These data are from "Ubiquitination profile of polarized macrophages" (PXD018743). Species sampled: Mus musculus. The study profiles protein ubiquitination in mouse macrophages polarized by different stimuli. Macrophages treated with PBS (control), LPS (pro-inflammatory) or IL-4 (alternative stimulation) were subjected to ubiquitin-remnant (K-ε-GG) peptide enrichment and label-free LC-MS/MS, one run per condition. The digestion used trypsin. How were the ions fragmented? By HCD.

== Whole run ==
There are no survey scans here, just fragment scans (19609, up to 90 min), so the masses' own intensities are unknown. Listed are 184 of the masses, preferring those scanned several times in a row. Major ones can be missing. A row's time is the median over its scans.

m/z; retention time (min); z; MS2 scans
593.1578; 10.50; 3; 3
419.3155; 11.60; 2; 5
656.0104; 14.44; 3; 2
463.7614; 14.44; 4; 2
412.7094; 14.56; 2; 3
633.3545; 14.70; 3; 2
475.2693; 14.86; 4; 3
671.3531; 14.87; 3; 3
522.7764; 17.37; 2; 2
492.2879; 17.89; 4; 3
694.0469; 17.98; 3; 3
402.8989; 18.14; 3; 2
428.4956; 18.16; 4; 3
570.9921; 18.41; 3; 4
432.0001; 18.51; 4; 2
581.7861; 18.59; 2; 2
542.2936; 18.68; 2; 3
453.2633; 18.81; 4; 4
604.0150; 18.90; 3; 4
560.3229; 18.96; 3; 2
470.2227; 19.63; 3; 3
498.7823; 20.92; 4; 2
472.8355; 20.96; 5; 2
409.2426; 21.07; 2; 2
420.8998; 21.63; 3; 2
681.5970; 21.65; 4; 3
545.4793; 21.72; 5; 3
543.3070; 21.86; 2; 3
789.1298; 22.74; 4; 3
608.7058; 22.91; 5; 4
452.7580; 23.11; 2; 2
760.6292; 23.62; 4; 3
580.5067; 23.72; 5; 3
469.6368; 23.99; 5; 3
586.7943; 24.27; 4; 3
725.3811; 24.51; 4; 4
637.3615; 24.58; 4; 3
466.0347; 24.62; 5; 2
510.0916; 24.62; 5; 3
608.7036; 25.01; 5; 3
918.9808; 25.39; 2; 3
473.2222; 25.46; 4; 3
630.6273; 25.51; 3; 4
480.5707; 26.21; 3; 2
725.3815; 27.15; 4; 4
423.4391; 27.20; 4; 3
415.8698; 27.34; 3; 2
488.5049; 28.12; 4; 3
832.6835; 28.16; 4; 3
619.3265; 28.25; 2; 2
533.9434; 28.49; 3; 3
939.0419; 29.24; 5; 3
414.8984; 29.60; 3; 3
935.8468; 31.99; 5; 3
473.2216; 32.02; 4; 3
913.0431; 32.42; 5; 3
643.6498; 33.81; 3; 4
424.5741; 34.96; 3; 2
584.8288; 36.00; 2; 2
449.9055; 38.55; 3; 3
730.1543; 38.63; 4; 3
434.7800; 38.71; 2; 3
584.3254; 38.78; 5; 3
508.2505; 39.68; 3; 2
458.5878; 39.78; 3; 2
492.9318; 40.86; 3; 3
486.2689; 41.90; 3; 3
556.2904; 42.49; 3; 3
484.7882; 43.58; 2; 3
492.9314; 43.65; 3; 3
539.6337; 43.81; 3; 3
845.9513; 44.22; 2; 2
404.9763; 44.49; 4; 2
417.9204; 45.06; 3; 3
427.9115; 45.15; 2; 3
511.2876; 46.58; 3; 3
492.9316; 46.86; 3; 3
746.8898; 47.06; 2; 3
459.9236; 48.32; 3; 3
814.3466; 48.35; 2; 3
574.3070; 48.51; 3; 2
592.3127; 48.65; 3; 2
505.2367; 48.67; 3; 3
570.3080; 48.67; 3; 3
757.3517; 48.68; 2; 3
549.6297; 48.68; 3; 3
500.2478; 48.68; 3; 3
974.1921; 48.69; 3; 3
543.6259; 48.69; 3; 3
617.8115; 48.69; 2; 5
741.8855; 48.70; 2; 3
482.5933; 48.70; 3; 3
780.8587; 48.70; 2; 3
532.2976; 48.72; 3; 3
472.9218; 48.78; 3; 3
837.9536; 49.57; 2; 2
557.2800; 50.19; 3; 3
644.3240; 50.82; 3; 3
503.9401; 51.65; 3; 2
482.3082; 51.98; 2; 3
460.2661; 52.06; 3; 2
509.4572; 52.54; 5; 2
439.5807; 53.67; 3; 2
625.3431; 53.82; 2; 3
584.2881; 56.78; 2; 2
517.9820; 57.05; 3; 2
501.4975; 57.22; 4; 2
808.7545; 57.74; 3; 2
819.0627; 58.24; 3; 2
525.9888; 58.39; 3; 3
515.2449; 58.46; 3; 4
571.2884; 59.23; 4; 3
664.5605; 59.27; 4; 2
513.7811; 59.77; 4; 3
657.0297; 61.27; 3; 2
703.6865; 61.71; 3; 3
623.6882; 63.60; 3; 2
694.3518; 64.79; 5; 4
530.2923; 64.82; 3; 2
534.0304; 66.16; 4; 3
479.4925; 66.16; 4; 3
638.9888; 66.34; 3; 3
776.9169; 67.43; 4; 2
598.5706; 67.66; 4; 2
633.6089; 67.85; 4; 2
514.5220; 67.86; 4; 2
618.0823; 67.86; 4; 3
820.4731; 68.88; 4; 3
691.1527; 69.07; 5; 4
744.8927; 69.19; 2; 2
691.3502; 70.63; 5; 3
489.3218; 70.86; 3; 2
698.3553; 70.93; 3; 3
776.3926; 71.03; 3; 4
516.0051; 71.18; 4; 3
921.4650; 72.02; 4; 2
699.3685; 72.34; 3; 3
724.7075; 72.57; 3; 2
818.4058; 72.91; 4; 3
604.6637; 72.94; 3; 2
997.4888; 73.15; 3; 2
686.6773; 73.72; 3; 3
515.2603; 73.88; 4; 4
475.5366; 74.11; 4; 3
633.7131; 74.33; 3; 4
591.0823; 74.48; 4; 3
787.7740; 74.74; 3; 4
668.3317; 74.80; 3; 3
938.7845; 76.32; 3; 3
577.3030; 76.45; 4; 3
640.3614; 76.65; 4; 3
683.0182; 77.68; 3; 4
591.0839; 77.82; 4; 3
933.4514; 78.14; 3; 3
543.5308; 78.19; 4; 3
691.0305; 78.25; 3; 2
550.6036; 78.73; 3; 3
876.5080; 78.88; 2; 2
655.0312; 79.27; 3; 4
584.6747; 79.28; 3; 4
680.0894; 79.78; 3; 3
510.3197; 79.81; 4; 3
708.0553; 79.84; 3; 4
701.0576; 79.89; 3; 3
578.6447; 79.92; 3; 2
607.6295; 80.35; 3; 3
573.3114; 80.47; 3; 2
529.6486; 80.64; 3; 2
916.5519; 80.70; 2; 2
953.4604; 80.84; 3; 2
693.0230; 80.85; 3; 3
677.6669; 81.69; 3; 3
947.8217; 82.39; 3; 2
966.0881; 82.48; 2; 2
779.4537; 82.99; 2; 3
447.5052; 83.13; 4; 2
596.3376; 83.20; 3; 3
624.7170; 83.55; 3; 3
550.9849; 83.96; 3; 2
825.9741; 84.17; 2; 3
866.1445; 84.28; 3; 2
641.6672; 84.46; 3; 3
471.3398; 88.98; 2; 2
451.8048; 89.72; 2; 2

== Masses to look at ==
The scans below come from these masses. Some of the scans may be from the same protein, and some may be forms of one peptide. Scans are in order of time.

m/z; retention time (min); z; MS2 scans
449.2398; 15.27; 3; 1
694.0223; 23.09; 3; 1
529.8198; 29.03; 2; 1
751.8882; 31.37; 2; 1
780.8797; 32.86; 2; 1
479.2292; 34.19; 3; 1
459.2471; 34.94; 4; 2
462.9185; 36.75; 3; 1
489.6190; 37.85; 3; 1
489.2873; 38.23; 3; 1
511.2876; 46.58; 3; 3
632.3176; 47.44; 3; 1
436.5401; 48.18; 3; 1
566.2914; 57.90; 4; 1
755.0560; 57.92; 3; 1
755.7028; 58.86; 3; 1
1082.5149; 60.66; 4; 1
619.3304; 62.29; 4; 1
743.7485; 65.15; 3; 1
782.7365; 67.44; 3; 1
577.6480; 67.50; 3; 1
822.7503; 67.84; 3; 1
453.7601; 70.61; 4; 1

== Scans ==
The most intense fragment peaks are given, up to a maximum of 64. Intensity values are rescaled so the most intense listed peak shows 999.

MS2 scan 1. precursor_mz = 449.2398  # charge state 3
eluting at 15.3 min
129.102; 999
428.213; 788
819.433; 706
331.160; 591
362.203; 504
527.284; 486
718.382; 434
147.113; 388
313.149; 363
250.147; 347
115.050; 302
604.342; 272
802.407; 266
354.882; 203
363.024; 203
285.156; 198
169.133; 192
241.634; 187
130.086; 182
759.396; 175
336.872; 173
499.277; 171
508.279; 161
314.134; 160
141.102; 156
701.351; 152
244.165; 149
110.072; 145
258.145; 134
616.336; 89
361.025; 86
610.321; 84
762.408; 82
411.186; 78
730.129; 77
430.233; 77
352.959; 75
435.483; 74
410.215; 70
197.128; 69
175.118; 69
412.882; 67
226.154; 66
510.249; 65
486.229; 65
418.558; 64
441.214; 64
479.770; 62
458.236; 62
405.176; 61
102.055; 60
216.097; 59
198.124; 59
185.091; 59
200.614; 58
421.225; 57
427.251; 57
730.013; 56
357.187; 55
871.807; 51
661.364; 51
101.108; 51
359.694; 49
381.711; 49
Peak identities: a1+ (101.108) | y1-H2O+ (129.102) | y1-NH3+ (130.086) | y1+ (147.113) | PV-CO internal (169.133) | PV internal (197.128) | b2-H2O+ (198.124) | TN internal (216.097) | y2-NH3+ (258.145) | b3-H2O+ (313.149) | b3-NH3+ (314.134) | b3+ (331.160) | NK[+114.0429] internal (357.187) | y5++ (359.694) | y3+ (362.203) | y6++ (410.215) | b4-NH3+ (411.186) | b4+ (428.213) | TNK[+114.0429] internal (458.236) | y8-H2O++ (499.277) | y8++ (508.279) | b5-NH3+ (510.249) | b5+ (527.284) | y4+ (604.342) | b6-H2O+ (610.321) | y5-NH3+ (701.351) | y5+ (718.382) | y6-NH3+ (802.407) | y6+ (819.433)
Plausible peptides:
1. KSDPVTNK[+114.0429]SQK | very high, 99%
Source protein: E3 ubiquitin-protein ligase RNF168 (Rnf168, Q80XJ2)

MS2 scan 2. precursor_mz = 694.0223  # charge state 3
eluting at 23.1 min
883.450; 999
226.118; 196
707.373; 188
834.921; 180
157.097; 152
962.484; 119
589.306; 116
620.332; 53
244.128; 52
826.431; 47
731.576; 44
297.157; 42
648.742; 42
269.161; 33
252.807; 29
Peak identities: b2+ (157.097) | b3-H2O+ (226.118) | b3+ (244.128) | b4-H2O+ (297.157) | y6+ (620.332) | y7+ (707.373) | y16++ (834.921) | y17++ (883.450) | y19++ (962.484)
Plausible peptides:
1. GVSAPPAHQASGAK[+114.0429]SSATVSR | high, 90%
Source protein: Sorting nexin (Snx18, Q8C788)

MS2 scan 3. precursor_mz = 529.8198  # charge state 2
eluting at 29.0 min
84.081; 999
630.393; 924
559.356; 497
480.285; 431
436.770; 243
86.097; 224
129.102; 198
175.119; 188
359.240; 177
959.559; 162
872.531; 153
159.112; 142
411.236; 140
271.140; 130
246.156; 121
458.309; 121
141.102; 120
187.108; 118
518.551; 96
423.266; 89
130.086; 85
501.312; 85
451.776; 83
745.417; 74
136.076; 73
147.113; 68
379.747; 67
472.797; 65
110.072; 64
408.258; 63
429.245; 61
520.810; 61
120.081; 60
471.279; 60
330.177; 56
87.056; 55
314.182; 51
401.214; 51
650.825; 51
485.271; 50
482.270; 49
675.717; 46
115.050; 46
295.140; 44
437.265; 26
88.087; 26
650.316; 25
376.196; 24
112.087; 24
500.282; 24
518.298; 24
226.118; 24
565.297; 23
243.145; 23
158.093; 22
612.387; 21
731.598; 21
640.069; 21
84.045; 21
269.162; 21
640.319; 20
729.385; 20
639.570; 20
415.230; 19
Peak identities: immonium L/I (86.097) | immonium R-NH3 (112.087) | y1-NH3+ (158.093) | a2+ (159.112) | y1+ (175.119) | b2+ (187.108) | y2+ (246.156) | K[+114.0429]A internal (314.182) | SK[+114.0429] internal (330.177) | y3+ (359.240) | SK[+114.0429]A internal (401.214) | b3-H2O+ (411.236) | K[+114.0429]AT internal (415.230) | b3+ (429.245) | y7++ (436.770) | y4+ (458.309) | y8-H2O++ (471.279) | y8++ (480.285) | b4-H2O+ (482.270) | b4+ (500.282) | parent-H2O++ (520.810) | y5+ (559.356) | y6-H2O+ (612.387) | y6+ (630.393) | y7+ (872.531) | y8+ (959.559)
Plausible peptides:
1. VSK[+114.0429]ATVLAR | very high, 99%
Source protein: Acyl-CoA desaturase 3 (Scd3, Q99PL7) (or a close relative)

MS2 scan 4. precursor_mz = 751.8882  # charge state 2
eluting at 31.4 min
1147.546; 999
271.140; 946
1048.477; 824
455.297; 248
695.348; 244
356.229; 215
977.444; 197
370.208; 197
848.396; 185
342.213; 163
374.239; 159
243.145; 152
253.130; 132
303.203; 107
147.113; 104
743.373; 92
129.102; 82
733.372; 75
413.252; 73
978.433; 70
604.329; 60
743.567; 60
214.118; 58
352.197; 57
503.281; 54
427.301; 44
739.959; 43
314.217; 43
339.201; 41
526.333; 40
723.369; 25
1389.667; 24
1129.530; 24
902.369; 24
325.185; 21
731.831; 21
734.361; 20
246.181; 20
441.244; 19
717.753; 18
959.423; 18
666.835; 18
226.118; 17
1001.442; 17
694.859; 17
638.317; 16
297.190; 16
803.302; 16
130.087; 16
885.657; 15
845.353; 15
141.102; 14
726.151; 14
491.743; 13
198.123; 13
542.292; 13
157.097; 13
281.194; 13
Peak identities: y1-H2O+ (129.102) | y1-NH3+ (130.087) | y1+ (147.113) | GV internal (157.097) | y2+ (246.181) | y3+ (303.203) | K[+114.0429]V-CO internal (314.217) | b2-NH3+ (339.201) | K[+114.0429]V internal (342.213) | b2+ (356.229) | y4+ (374.239) | K[+114.0429]VA internal (413.252) | a3+ (427.301) | b3+ (455.297) | b8-H2O++ (491.743) | y5+ (503.281) | b4+ (526.333) | K[+114.0429]VAE internal (542.292) | y6+ (604.329) | y12++ (695.348) | y7+ (733.372) | parent-NH3++ (743.373) | y8+ (848.396) | y9-H2O+ (959.423) | y9+ (977.444) | y10+ (1048.477) | b9+ (1129.530) | y11+ (1147.546)
Plausible peptides:
1. IK[+114.0429]VAEDETEAGVK | very high, 99%
Source protein: Amino acid transporter heavy chain SLC3A2 (Slc3a2, P10852)

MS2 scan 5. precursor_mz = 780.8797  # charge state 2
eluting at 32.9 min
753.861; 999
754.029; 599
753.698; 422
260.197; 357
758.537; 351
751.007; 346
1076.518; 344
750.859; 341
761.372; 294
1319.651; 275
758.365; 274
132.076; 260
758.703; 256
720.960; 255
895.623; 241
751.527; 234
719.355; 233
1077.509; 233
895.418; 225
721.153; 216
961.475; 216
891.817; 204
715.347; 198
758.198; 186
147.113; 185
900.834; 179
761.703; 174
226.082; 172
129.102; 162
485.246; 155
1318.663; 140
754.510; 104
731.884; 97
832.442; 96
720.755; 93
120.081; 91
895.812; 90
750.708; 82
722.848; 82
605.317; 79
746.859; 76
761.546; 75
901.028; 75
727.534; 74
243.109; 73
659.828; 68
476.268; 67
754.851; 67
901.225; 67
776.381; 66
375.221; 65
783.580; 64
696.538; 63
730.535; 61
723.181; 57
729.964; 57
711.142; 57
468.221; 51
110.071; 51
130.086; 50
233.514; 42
Peak identities: y1-H2O+ (129.102) | y1-NH3+ (130.086) | y1+ (147.113) | b2-NH3+ (226.082) | b2+ (243.109) | y2+ (260.197) | y3+ (375.221) | b3-NH3+ (468.221) | y4+ (476.268) | b3+ (485.246) | y5+ (605.317) | y10++ (659.828) | y11-NH3++ (715.347) | y6+ (719.355) | y7+ (832.442) | y8+ (961.475) | y9+ (1076.518) | y10+ (1318.663)
Plausible peptides:
1. NQK[+114.0429]DEINETDLK | very high, 99%
Source protein: Amino acid transporter heavy chain SLC3A2 (Slc3a2, P10852)

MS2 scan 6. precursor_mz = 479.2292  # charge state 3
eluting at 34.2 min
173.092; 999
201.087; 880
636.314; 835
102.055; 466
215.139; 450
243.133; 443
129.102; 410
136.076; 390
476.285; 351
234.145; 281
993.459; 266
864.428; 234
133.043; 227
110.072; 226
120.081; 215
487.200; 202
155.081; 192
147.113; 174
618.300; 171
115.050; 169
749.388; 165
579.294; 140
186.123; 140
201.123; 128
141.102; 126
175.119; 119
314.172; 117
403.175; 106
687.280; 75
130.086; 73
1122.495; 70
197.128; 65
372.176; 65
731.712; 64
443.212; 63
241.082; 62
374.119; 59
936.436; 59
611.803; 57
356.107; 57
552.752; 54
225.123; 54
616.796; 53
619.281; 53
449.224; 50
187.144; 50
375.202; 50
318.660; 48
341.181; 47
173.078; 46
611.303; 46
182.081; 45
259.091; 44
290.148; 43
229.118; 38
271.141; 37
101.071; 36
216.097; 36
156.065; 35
Peak identities: immonium E (102.055) | y1-H2O+ (129.102) | y1-NH3+ (130.086) | immonium C(cam) (133.043) | y1+ (147.113) | a2+ (173.092) | b2+ (201.087) | DI-CO internal (201.123) | EL-CO internal (215.139) | EL-H2O internal (225.123) | DI internal (229.118) | y2+ (234.145) | EE-H2O internal (241.082) | EL internal (243.133) | EE internal (259.091) | b3+ (314.172) | y4++ (318.660) | EED-H2O internal (356.107) | ELE internal (372.176) | EED internal (374.119) | y5++ (375.202) | C[+57.0215]K[+114.0429] internal (403.175) | b4+ (443.212) | y3+ (476.285) | LEED internal (487.200) | y8-H2O++ (552.752) | y9++ (618.300) | y4-NH3+ (619.281) | y4+ (636.314) | b6+ (687.280) | y5+ (749.388) | y6+ (864.428) | y7+ (993.459) | y8+ (1122.495)
Plausible peptides:
1. AELEEDIC[+57.0215]K[+114.0429]SK | very high, 99%
Source protein: E3 ubiquitin-protein ligase RNF168 (Rnf168, Q80XJ2)

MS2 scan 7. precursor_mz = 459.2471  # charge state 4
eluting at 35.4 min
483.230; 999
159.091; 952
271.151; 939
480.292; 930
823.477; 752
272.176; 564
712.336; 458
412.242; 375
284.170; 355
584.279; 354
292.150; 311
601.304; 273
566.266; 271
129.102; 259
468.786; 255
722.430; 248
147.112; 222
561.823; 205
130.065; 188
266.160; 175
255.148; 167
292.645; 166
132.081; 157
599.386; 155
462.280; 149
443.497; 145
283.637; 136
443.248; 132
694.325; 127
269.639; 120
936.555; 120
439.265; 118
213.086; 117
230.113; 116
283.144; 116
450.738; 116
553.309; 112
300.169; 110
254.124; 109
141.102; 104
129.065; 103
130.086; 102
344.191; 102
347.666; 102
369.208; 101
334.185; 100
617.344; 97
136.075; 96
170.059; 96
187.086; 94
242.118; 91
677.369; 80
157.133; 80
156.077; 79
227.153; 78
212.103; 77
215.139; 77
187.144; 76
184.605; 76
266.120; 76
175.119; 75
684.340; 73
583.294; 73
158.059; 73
Peak identities: y1-H2O+ (129.102) | y1-NH3+ (130.086) | y1+ (147.112) | immonium W (159.091) | b3++ (184.605) | IT-CO internal (187.144) | NP internal (212.103) | PD internal (213.086) | IT internal (215.139) | TQ internal (230.113) | b4++ (242.118) | b2-NH3+ (254.124) | y2-H2O+ (266.160) | b2+ (271.151) | WI-CO internal (272.176) | b5-H2O++ (283.637) | y2+ (284.170) | b5++ (292.645) | WI internal (300.169) | PVH internal (334.185) | TK[+114.0429] internal (344.191) | b6-H2O++ (347.666) | y6++ (412.242) | K[+114.0429]PV internal (439.265) | y4-H2O+ (462.280) | y7++ (468.786) | y4+ (480.292) | b4+ (483.230) | y8-NH3++ (553.309) | y8++ (561.823) | b5-H2O+ (566.266) | b5+ (584.279) | y9-NH3++ (617.344) | a6+ (684.340) | b6-H2O+ (694.325) | b6+ (712.336) | y5+ (722.430) | y6+ (823.477) | y7+ (936.555)
Plausible peptides:
1. RNPDTQWITK[+114.0429]PVHK | very high, 99%
Source protein: Large ribosomal subunit protein eL15 (Rpl15, Q9CZM2)

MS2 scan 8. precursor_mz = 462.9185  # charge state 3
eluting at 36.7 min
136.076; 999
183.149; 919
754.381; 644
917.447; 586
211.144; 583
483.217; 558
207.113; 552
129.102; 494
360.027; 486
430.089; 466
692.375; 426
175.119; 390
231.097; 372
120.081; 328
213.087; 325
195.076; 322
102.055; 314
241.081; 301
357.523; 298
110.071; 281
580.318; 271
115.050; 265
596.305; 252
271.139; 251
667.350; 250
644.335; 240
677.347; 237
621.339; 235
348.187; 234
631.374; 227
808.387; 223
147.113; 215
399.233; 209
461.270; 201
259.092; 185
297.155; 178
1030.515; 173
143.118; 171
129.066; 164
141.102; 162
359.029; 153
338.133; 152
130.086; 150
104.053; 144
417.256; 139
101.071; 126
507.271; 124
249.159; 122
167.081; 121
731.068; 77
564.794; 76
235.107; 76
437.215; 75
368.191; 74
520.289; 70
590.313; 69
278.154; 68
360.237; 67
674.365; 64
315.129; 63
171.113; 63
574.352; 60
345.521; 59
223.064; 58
Peak identities: immonium Q (101.071) | immonium M (104.053) | y1-H2O+ (129.102) | y1-NH3+ (130.086) | a2+ (141.102) | y1+ (147.113) | y2+ (278.154) | b3+ (297.155) | b4+ (368.191) | b5+ (483.217) | y3+ (520.289) | b6+ (596.305) | y4+ (621.339) | y5-H2O+ (674.365) | y5+ (692.375)
Plausible peptides:
1. PAQADIVATK[+114.0429]MK | very high, 99%
Source protein: Amino acid transporter heavy chain SLC3A2 (Slc3a2, P10852)

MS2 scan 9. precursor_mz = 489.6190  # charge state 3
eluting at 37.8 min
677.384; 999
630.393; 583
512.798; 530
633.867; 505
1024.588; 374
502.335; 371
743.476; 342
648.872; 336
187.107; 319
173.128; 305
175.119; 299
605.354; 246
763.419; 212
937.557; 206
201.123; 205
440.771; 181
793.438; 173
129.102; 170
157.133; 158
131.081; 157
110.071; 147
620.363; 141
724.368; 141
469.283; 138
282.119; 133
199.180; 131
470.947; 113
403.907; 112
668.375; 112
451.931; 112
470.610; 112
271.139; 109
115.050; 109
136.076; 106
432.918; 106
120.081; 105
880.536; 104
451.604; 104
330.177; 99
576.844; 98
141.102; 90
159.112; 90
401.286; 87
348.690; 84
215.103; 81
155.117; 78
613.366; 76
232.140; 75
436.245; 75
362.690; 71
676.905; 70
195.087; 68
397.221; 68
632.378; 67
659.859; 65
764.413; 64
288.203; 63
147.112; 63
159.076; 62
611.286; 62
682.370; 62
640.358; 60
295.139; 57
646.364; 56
Peak identities: immonium H (110.071) | a2+ (173.128) | y1+ (175.119) | GH internal (195.087) | b2+ (201.123) | SGH internal (282.119) | y2+ (288.203) | SK[+114.0429] internal (330.177) | b6++ (362.690) | y3+ (401.286) | y7++ (440.771) | y8++ (469.283) | y4+ (502.335) | y9++ (512.798) | y5-NH3+ (613.366) | y5+ (630.393) | y10++ (633.867) | y11-H2O++ (668.375) | y11++ (677.384) | b6+ (724.368) | y6+ (743.476) | y7+ (880.536) | y8+ (937.557) | y9+ (1024.588)
Plausible peptides:
1. LSK[+114.0429]SGHIQTLLR | very high, 99%
Source protein: Transmembrane emp24 domain-containing protein 5 (Tmed5, Q9CXE7)

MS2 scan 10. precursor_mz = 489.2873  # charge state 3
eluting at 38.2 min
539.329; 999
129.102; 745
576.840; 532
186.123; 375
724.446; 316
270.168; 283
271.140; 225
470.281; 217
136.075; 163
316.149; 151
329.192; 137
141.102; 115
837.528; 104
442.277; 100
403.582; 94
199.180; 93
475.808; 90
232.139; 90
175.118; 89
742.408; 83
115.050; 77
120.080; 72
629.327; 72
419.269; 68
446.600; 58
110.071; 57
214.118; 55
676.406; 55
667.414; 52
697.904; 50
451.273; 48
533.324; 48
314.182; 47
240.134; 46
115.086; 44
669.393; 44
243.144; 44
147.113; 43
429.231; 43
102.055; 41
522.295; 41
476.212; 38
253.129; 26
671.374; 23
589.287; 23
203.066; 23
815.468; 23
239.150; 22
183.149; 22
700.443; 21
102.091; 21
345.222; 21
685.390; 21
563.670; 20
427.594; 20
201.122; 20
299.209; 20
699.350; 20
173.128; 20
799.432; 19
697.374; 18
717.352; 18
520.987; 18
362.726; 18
Peak identities: y1+ (175.118) | GK internal (186.123) | SD internal (203.066) | y5++ (270.168) | LGK internal (299.209) | b2+ (314.182) | SDL internal (316.149) | y3+ (329.192) | y7++ (362.726) | y8++ (419.269) | SDLL internal (429.231) | y4+ (442.277) | y9++ (475.808) | y10++ (533.324) | y5+ (539.329) | y11++ (576.840) | b5+ (629.327) | y12++ (697.904) | y7+ (724.446) | b6+ (742.408) | b7+ (799.432) | y8+ (837.528)
Plausible peptides:
1. AK[+114.0429]SDLLGKPLGPR | very high, 99%
Source protein: Ribonucleoprotein PTB-binding 1 (Raver1, Q9CW46)

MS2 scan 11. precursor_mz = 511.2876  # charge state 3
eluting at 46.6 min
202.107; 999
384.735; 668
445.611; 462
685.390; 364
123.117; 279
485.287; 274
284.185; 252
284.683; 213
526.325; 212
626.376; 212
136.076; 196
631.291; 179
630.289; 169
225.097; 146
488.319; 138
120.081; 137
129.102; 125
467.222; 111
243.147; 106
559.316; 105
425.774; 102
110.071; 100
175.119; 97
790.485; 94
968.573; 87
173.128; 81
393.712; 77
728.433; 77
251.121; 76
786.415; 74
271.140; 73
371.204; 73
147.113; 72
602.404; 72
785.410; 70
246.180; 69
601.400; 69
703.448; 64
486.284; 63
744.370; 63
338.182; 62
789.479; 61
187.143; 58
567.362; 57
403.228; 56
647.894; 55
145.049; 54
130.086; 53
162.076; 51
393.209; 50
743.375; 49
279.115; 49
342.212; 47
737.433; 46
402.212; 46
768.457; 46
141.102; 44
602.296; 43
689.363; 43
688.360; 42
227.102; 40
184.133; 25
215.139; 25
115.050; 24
Peak identities: immonium H (110.071) | y1-H2O+ (129.102) | y1-NH3+ (130.086) | immonium Y (136.076) | y1+ (147.113) | b2+ (225.097) | y2+ (246.180) | b3+ (338.182) | b4+ (467.222) | y3+ (488.319) | y4+ (601.400) | a5+ (602.296) | b5+ (630.289) | b6+ (743.375) | y6+ (789.479)
Plausible peptides:
1. SHLEYLSTLK[+114.0429]VK | very high, 99%
Source protein: Amino acid transporter heavy chain SLC3A2 (Slc3a2, P10852)

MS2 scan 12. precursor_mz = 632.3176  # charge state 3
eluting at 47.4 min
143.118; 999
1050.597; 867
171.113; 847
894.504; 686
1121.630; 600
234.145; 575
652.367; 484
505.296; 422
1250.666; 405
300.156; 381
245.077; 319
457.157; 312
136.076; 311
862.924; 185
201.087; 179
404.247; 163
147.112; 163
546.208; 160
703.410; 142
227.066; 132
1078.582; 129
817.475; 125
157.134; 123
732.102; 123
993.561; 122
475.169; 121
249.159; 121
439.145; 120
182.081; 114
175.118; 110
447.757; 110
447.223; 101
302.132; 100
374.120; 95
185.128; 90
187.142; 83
Peak identities: a2+ (143.118) | y1+ (147.112) | b2+ (171.113) | AE internal (201.087) | ED-H2O internal (227.066) | y2+ (234.145) | ED internal (245.077) | b3+ (300.156) | TEA internal (302.132) | EDE internal (374.120) | y4+ (404.247) | y7++ (447.757) | EDET internal (475.169) | y5+ (505.296) | y6+ (652.367) | y15++ (862.924) | y7+ (894.504) | y8+ (993.561) | y9+ (1050.597) | y10+ (1121.630) | y11+ (1250.666)
Plausible peptides:
1. VAEDETEAGVK[+114.0429]FTGLSK | very high, 99%
Source protein: Amino acid transporter heavy chain SLC3A2 (Slc3a2, P10852)

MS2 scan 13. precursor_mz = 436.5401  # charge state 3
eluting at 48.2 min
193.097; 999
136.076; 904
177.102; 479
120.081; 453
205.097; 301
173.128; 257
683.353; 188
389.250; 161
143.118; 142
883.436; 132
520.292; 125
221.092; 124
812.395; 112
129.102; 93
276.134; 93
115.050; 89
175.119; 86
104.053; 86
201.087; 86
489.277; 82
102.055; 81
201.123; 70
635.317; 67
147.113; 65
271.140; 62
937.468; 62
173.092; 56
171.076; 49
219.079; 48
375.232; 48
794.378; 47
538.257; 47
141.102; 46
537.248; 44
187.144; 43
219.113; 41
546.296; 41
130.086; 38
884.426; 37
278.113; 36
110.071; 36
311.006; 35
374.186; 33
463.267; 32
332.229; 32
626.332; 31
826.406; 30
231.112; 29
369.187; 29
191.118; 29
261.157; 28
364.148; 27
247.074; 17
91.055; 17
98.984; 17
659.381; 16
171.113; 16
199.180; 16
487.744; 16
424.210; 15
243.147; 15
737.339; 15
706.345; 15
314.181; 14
Peak identities: immonium E (102.055) | immonium M (104.053) | immonium F (120.081) | y1-H2O+ (129.102) | y1-NH3+ (130.086) | immonium Y (136.076) | y1+ (147.113) | AE-CO internal (173.092) | GF-CO internal (177.102) | FA-CO internal (191.118) | a2+ (193.097) | AE internal (201.087) | GF internal (205.097) | FA internal (219.113) | b2+ (221.092) | GFA internal (276.134) | b3+ (278.113) | AEY internal (364.148) | MK[+114.0429] internal (374.186) | y2+ (389.250) | y3+ (520.292) | YMK[+114.0429] internal (537.248) | y4+ (683.353) | y5-H2O+ (794.378) | y5+ (812.395) | y6+ (883.436)
Plausible peptides:
1. GYGFAEYMK[+114.0429]K | very high, 99%
Source protein: Ribonucleoprotein PTB-binding 1 (Raver1, Q9CW46)

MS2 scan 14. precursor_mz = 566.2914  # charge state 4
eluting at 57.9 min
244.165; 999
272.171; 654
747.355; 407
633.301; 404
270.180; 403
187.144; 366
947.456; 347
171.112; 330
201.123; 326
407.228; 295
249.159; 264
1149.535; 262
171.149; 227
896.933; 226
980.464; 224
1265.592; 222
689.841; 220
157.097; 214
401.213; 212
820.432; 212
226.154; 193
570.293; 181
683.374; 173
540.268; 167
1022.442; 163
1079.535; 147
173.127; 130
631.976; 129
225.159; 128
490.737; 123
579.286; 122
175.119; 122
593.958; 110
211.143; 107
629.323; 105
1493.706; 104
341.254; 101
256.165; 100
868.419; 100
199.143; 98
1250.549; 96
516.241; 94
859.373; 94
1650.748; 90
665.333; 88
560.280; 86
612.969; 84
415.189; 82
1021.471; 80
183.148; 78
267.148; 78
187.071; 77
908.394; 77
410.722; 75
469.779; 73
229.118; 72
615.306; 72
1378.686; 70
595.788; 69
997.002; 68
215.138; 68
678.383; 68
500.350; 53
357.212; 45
Peak identities: GV internal (157.097) | b2+ (171.112) | VV-CO internal (171.149) | VT-CO internal (173.127) | GE internal (187.071) | VV internal (199.143) | VT internal (201.123) | y2-H2O+ (226.154) | DL internal (229.118) | y2+ (244.165) | GVV internal (256.165) | b3+ (270.180) | GVVT internal (357.212) | TGK[+114.0429] internal (401.213) | y3+ (407.228) | y6++ (410.722) | y7++ (490.737) | TGK[+114.0429]D internal (516.241) | y8++ (540.268) | y4+ (570.293) | y13+++ (579.286) | y9-H2O++ (595.788) | y15+++ (631.976) | y10++ (633.301) | y5+ (683.374) | y11++ (689.841) | y12++ (747.355) | y6+ (820.432) | y13++ (868.419) | y14++ (896.933) | y15++ (947.456) | y7+ (980.464) | y16++ (997.002) | y8+ (1079.535) | y10+ (1265.592) | y11+ (1378.686) | y12+ (1493.706)
Plausible peptides:
1. LGVVTGK[+114.0429]DLGEVC[+57.0215]HLYYPK | high, 90%
Source protein: Natural resistance-associated macrophage protein 1 (Slc11a1, P41251)

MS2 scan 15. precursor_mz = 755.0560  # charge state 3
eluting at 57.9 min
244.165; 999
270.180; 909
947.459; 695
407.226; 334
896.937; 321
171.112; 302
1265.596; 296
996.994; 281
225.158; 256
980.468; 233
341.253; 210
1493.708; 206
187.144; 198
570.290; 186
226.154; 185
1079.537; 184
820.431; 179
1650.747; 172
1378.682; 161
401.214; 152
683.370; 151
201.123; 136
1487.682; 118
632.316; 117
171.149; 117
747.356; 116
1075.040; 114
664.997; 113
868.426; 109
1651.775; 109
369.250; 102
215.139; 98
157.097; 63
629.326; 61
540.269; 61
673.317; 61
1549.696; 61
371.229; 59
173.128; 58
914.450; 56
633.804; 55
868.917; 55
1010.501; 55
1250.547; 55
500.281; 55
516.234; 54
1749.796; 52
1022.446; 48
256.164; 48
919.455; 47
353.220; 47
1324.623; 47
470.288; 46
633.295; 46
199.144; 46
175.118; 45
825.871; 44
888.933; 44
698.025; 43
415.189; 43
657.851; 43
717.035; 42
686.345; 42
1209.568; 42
Peak identities: GV internal (157.097) | b2+ (171.112) | VV-CO internal (171.149) | VT-CO internal (173.128) | VV internal (199.144) | VT internal (201.123) | y2-H2O+ (226.154) | y2+ (244.165) | GVV internal (256.164) | b3+ (270.180) | a4+ (341.253) | b4+ (369.250) | TGK[+114.0429] internal (401.214) | y3+ (407.226) | GK[+114.0429]D internal (415.189) | VTGK[+114.0429] internal (500.281) | y8++ (540.269) | y4+ (570.290) | y10++ (633.295) | y16+++ (664.997) | y5+ (683.370) | y17+++ (698.025) | y12++ (747.356) | y6+ (820.431) | y13++ (868.426) | y14++ (896.937) | b16-H2O++ (919.455) | y15++ (947.459) | y7+ (980.468) | y16++ (996.994) | y18++ (1075.040) | y8+ (1079.537) | y10+ (1265.596) | y11+ (1378.682) | y12+ (1493.708)
Plausible peptides:
1. LGVVTGK[+114.0429]DLGEVC[+57.0215]HLYYPK selected as M+1 | very high, 99%
Source protein: Natural resistance-associated macrophage protein 1 (Slc11a1, P41251)

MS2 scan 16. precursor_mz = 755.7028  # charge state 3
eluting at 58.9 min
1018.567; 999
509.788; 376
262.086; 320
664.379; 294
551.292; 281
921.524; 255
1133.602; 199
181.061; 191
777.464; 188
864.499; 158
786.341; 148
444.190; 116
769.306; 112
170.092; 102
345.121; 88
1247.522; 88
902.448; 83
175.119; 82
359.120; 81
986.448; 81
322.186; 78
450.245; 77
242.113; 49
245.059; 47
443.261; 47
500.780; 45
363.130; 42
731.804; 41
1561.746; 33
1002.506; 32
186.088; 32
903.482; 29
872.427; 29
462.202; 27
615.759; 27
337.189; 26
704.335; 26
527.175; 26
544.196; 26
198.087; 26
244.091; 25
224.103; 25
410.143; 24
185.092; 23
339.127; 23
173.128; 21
Peak identities: y1+ (175.119) | GQ internal (186.088) | b2-CH4SO+ (198.087) | PGS-H2O internal (224.103) | PGS internal (242.113) | NE internal (244.091) | b2-NH3+ (245.059) | b2+ (262.086) | y2+ (322.186) | b3-H2O+ (345.121) | NED internal (359.120) | b3+ (363.130) | TVK[+114.0429] internal (443.261) | b4-H2O+ (444.190) | y3+ (450.245) | b4+ (462.202) | y9-H2O++ (500.780) | y9++ (509.788) | y4+ (551.292) | b10-NH3++ (615.759) | y5+ (664.379) | b5+ (704.335) | y6+ (777.464) | y7+ (864.499) | y15++ (902.448) | y8+ (921.524) | b8-NH3+ (986.448) | y17++ (1002.506) | y9+ (1018.567) | y10+ (1133.602) | b10+ (1247.522) | y14+ (1561.746)
Plausible peptides:
1. NM[+15.9949]TVK[+114.0429]GQNEDPGSLLTQFR | very high, 99%
Source protein: Amino acid transporter heavy chain SLC3A2 (Slc3a2, P10852)

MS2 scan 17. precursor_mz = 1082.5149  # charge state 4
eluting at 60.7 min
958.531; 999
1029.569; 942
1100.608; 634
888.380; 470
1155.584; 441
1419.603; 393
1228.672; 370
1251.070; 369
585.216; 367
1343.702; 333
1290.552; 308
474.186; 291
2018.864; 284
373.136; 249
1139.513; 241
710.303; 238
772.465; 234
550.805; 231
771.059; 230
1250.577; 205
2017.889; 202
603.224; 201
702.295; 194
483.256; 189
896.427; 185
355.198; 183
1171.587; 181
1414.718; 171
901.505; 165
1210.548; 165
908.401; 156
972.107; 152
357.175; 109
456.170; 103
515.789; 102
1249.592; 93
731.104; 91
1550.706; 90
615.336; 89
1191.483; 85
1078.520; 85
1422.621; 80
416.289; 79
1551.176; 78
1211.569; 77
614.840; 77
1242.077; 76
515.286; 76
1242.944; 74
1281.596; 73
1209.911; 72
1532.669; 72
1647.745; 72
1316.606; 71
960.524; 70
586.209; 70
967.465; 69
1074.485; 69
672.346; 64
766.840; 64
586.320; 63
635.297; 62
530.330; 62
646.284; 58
Peak identities: PEK internal (355.198) | ELN internal (357.175) | b3+ (373.136) | y4+ (416.289) | b4-H2O+ (456.170) | b4+ (474.186) | PEKQ internal (483.256) | y9++ (515.286) | y5+ (530.330) | y10++ (550.805) | b5-H2O+ (585.216) | b5-NH3+ (586.209) | y11++ (586.320) | b5+ (603.224) | y12++ (614.840) | y12++ isotope (615.336) | y13++ (672.346) | b6+ (702.295) | b12++ (710.303) | b13++ (766.840) | y6+ (772.465) | b15++ (888.380) | y7+ (901.505) | y8+ (958.531) | y9+ (1029.569) | y10+ (1100.608) | y22++ (1155.584) | b10+ (1191.483) | y23-NH3++ (1211.569) | y12+ (1228.672) | b21-NH3++ (1242.077) | b21++ (1250.577) | b21++ isotope (1251.070) | b11+ (1290.552) | y13+ (1343.702) | y14+ (1414.718) | b12+ (1419.603) | b13+ (1532.669) | b17+ (2017.889)
Plausible peptides:
1. [+42.0106]-SQDTEVDMKDVELNELEPEKQPMNAADGAAAGEK[+114.0429]NGLVK | very high, 99%
Source protein: Amino acid transporter heavy chain SLC3A2 (Slc3a2, P10852)

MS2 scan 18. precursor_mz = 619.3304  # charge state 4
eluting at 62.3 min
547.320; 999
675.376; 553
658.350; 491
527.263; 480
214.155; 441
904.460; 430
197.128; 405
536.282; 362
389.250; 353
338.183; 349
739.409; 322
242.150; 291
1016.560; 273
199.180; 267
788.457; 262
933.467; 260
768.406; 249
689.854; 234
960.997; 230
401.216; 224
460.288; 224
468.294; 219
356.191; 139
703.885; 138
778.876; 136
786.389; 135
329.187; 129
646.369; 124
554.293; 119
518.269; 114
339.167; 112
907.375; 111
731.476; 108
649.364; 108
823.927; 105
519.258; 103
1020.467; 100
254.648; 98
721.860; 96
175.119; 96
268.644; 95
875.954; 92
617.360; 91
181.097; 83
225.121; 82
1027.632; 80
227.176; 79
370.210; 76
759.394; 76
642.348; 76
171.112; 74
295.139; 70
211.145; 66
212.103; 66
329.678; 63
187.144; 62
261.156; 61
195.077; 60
Peak identities: LG internal (171.112) | LL-CO internal (199.180) | NP internal (212.103) | a2+ (214.155) | b2-NH3+ (225.121) | LL internal (227.176) | b2+ (242.150) | y5-H2O++ (329.187) | y5-NH3++ (329.678) | b3-H2O+ (338.183) | b3-NH3+ (339.167) | b3+ (356.191) | y2+ (389.250) | SAK[+114.0429] internal (401.216) | y3+ (460.288) | b5-H2O+ (536.282) | y4+ (547.320) | b5+ (554.293) | y10++ (646.369) | b6-H2O+ (649.364) | y5-NH3+ (658.350) | y5+ (675.376) | y11++ (703.885) | y12-H2O++ (759.394) | y12++ (768.406) | b14-NH3++ (778.876) | y6+ (788.457) | y13-NH3++ (823.927) | y14++ (875.954) | y15++ (904.460) | y16++ (960.997) | y8+ (1016.560)
Plausible peptides:
1. QINPTLGSQEDFKDLLQSAK[+114.0429]K | very high, 99%
Source protein: Amino acid transporter heavy chain SLC3A2 (Slc3a2, P10852)

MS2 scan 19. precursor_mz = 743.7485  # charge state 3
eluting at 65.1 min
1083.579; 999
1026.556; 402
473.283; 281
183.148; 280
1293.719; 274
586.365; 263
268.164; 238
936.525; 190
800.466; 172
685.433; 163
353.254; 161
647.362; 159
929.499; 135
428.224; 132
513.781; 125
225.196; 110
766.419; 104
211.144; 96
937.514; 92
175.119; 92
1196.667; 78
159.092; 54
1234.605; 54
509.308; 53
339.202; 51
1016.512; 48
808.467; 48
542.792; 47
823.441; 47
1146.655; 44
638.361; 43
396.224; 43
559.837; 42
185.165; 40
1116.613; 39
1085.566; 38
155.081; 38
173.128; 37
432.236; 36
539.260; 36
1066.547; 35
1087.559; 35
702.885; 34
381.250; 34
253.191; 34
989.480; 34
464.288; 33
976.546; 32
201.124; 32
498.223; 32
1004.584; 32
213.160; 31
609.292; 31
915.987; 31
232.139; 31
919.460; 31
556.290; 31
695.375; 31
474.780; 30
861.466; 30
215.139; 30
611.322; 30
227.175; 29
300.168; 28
Peak identities: GP internal (155.081) | y1+ (175.119) | PL-CO internal (183.148) | VL-CO internal (185.165) | PL internal (211.144) | VL internal (213.160) | b3+ (268.164) | GK[+114.0429] internal (300.168) | PLQ internal (339.202) | a4+ (353.254) | b4+ (381.250) | b7-NH3++ (396.224) | QGK[+114.0429] internal (428.224) | y4+ (473.283) | b5+ (509.308) | y9++ (513.781) | y5+ (586.365) | y12-H2O++ (638.361) | y12++ (647.362) | y6+ (685.433) | y13-NH3++ (702.885) | PLQGK[+114.0429]Q internal (766.419) | y7+ (800.466) | b7+ (808.467) | y16-H2O++ (915.987) | y8+ (929.499) | b8+ (936.525) | y9+ (1026.556) | y10-NH3+ (1066.547) | y10+ (1083.579) | b10+ (1146.655) | y11+ (1196.667) | y12+ (1293.719)
Plausible peptides:
1. LGPLQGK[+114.0429]QPIGPEDVLGLQR | very high, 99%
Source protein: Protein unc-119 homolog A (Unc119, Q9Z2R6)

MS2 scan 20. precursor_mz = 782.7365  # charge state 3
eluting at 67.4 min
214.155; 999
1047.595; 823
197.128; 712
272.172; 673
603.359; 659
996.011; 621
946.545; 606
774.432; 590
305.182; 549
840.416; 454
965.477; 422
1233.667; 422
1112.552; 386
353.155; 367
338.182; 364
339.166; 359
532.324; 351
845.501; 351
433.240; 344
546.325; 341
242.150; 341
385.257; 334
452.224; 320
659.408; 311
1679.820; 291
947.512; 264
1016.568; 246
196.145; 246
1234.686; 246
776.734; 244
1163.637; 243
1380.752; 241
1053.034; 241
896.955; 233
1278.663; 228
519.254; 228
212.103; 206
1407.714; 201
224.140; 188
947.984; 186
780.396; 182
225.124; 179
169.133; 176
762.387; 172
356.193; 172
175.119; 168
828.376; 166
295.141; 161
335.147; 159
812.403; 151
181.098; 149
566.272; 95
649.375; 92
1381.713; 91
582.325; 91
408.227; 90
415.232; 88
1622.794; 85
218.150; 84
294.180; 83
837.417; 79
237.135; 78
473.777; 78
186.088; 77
Against scan 18, this peptide measures about 128.10 Da lighter. Shared peaks include that scan's b2+ and b3+. Moved by the same mass, divided by the ion's charge: that scan's y10++ to 582.325 (y9++ here), y15++ to 840.416 (y14++ here), y16++ to 896.955 (y15++ here).
Peak identities: NP internal (212.103) | a2+ (214.155) | y2+ (218.150) | b2-H2O+ (224.140) | b2-NH3+ (225.124) | b2+ (242.150) | y3+ (305.182) | b3-H2O+ (338.182) | b3-NH3+ (339.166) | b3+ (356.193) | y4-H2O+ (415.232) | y4+ (433.240) | y5+ (546.325) | y9++ (582.325) | b6-H2O+ (649.375) | y6+ (659.408) | y7+ (774.432) | parent-H2O+++ (776.734) | y14++ (840.416) | y15++ (896.955) | y17++ (996.011) | y8+ (1016.568) | y18++ (1053.034) | y9+ (1163.637) | y10+ (1278.663) | y11+ (1407.714) | y13+ (1622.794) | y14+ (1679.820)
Plausible peptides:
1. QINPTLGSQEDFK[+114.0429]DLLQSAK | very high, 99%
Source protein: Amino acid transporter heavy chain SLC3A2 (Slc3a2, P10852)

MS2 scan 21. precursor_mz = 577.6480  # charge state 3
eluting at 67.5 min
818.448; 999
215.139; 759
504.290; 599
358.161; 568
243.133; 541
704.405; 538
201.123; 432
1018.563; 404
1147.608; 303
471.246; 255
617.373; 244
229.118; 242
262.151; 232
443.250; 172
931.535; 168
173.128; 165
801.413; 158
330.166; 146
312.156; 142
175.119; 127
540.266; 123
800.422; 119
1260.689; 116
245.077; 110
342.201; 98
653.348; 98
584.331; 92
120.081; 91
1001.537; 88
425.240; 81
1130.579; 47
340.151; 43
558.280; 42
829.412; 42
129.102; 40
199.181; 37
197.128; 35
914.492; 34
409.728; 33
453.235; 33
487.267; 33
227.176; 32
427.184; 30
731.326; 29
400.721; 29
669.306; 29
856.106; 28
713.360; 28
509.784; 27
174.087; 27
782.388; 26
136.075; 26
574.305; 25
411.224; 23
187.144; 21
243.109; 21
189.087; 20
Peak identities: SI-CO internal (173.128) | y1+ (175.119) | IL-CO internal (199.181) | SI internal (201.123) | a2+ (215.139) | IL internal (227.176) | DI internal (229.118) | b2+ (243.133) | ED internal (245.077) | y2+ (262.151) | a3+ (330.166) | b3-H2O+ (340.151) | DIL internal (342.201) | b3+ (358.161) | y6-H2O++ (400.721) | y6++ (409.728) | a4+ (443.250) | b4-H2O+ (453.235) | b4+ (471.246) | y3-NH3+ (487.267) | y3+ (504.290) | y8++ (509.784) | y9++ (574.305) | b5+ (584.331) | y4+ (617.373) | y5+ (704.405) | b7-H2O+ (782.388) | y6-NH3+ (801.413) | y6+ (818.448) | y7+ (931.535) | y8-NH3+ (1001.537) | y8+ (1018.563) | y9-NH3+ (1130.579) | y9+ (1147.608) | y10+ (1260.689)
Plausible peptides:
1. LEDILESINSIK[+114.0429]SR | very high, 99%
Source protein: Transmembrane emp24 domain-containing protein 5 (Tmed5, Q9CXE7)

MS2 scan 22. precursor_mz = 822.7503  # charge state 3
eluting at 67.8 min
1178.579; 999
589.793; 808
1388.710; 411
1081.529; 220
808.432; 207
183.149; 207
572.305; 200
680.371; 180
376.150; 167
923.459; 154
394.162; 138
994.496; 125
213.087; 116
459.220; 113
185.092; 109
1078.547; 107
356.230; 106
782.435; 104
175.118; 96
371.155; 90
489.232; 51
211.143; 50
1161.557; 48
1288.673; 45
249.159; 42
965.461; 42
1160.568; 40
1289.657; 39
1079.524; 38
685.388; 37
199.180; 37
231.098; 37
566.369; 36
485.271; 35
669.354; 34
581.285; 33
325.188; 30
Peak identities: y1+ (175.118) | IP-CO internal (183.149) | PS internal (185.092) | IP internal (211.143) | b2-H2O+ (213.087) | b2+ (231.098) | K[+114.0429]I internal (356.230) | PSAD internal (371.155) | b3-H2O+ (376.150) | b3+ (394.162) | SEK[+114.0429] internal (459.220) | EK[+114.0429]I internal (485.271) | b4-H2O+ (489.232) | K[+114.0429]IPI internal (566.369) | LSEK[+114.0429] internal (572.305) | y11-NH3++ (581.285) | y11++ (589.793) | y6+ (680.371) | y7+ (808.432) | y8+ (923.459) | b7+ (965.461) | y9+ (994.496) | b8+ (1078.547) | y10+ (1081.529) | y11-H2O+ (1160.568) | y11-NH3+ (1161.557) | y11+ (1178.579) | b10+ (1288.673) | y13+ (1388.710)
Plausible peptides:
1. ETYLSEK[+114.0429]IPIPSADQGTFSLR | high, 90%
Source protein: Natural resistance-associated macrophage protein 1 (Slc11a1, P41251)

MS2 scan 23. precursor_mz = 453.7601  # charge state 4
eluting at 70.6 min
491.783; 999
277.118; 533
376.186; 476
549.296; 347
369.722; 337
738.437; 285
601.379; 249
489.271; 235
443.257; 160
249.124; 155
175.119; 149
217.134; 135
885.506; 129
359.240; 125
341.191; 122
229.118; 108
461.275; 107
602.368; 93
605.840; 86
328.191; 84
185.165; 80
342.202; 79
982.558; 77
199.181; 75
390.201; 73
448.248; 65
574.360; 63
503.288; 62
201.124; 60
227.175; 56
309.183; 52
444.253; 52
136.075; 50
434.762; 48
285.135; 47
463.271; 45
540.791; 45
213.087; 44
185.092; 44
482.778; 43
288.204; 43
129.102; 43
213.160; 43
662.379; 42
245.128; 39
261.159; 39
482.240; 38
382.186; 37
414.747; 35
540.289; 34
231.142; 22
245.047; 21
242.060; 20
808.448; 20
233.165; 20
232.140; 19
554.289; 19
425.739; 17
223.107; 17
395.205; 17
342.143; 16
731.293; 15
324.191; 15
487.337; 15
Peak identities: y1+ (175.119) | DP-CO internal (185.092) | VI-CO internal (185.165) | IL-CO internal (199.181) | EV-CO internal (201.124) | DP internal (213.087) | VI internal (213.160) | PF-CO internal (217.134) | IL internal (227.175) | EV internal (229.118) | PF internal (245.128) | a2+ (249.124) | b2+ (277.118) | FH internal (285.135) | y2+ (288.204) | EVI-H2O internal (324.191) | y7+++ (328.191) | EVI internal (342.202) | y3+ (359.240) | y5++ (369.722) | b3+ (376.186) | PFH internal (382.186) | y6++ (443.257) | a4+ (461.275) | b4+ (489.271) | y7++ (491.783) | y8-H2O++ (540.289) | y8-H2O++ isotope (540.791) | y8++ (549.296) | y4+ (601.379) | y9++ (605.840) | y10++ (662.379) | y5+ (738.437) | PFHK[+114.0429]AI internal (808.448) | y6+ (885.506) | y7+ (982.558)
Plausible peptides:
1. FEVILIDPFHK[+114.0429]AIR | very high, 99%
Source protein: Large ribosomal subunit protein eL15 (Rpl15, Q9CZM2)

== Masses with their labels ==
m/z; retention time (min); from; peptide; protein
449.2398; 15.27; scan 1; KSDPVTNK[+114.0429]SQK; Rnf168
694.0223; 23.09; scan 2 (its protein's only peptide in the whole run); GVSAPPAHQASGAK[+114.0429]SSATVSR; Snx18 (rests on one peptide)
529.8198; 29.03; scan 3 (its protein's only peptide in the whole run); VSK[+114.0429]ATVLAR; Scd3 (or a close relative) (rests on one peptide)
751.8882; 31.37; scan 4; IK[+114.0429]VAEDETEAGVK; Slc3a2
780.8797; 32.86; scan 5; NQK[+114.0429]DEINETDLK; Slc3a2
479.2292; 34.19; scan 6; AELEEDIC[+57.0215]K[+114.0429]SK; Rnf168
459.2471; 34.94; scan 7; RNPDTQWITK[+114.0429]PVHK; Rpl15
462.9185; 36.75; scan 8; PAQADIVATK[+114.0429]MK; Slc3a2
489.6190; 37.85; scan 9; LSK[+114.0429]SGHIQTLLR; Tmed5
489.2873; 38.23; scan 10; AK[+114.0429]SDLLGKPLGPR; Raver1
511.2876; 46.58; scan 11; SHLEYLSTLK[+114.0429]VK; Slc3a2
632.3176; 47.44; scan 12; VAEDETEAGVK[+114.0429]FTGLSK; Slc3a2
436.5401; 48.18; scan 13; GYGFAEYMK[+114.0429]K; Raver1
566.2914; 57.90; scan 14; LGVVTGK[+114.0429]DLGEVC[+57.0215]HLYYPK; Slc11a1
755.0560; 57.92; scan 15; LGVVTGK[+114.0429]DLGEVC[+57.0215]HLYYPK selected as M+1; Slc11a1
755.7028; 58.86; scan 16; NM[+15.9949]TVK[+114.0429]GQNEDPGSLLTQFR; Slc3a2
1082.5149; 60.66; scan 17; [+42.0106]-SQDTEVDMKDVELNELEPEKQPMNAADGAAAGEK[+114.0429]NGLVK; Slc3a2
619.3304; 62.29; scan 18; QINPTLGSQEDFKDLLQSAK[+114.0429]K; Slc3a2
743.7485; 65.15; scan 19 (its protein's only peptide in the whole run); LGPLQGK[+114.0429]QPIGPEDVLGLQR; Unc119 (rests on one peptide)
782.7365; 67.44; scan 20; QINPTLGSQEDFK[+114.0429]DLLQSAK; Slc3a2
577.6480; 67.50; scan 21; LEDILESINSIK[+114.0429]SR; Tmed5
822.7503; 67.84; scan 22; ETYLSEK[+114.0429]IPIPSADQGTFSLR; Slc11a1
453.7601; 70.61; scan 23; FEVILIDPFHK[+114.0429]AIR; Rpl15

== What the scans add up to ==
- Scans 1 and 6: 2 peptides of E3 ubiquitin-protein ligase RNF168 (Rnf168, Q80XJ2). These scans cover residues 203-213 and 243-253 of its 565 residues.
- Scans 4, 5, 8, 11, 12, 16, 17, 18 and 20: 9 peptides of Amino acid transporter heavy chain SLC3A2 (Slc3a2, P10852). These scans cover residues 2-59, 139-150, 160-192, 214-225 and 399-417 of its 526 residues.
- Scans 7 and 23: 2 peptides of Large ribosomal subunit protein eL15 (Rpl15, Q9CZM2). These scans cover residues 130-157 of its 204 residues.
- Scans 9 and 21: 2 peptides of Transmembrane emp24 domain-containing protein 5 (Tmed5, Q9CXE7). These scans cover residues 153-178 of its 229 residues.
- Scans 10 and 13: 2 peptides of Ribonucleoprotein PTB-binding 1 (Raver1, Q9CW46). These scans cover residues 174-183 and 189-201 of its 748 residues.
- Scans 14, 15 and 22: 2 peptides of Natural resistance-associated macrophage protein 1 (Slc11a1, P41251). These scans cover residues 33-53 and 110-128 of its 548 residues.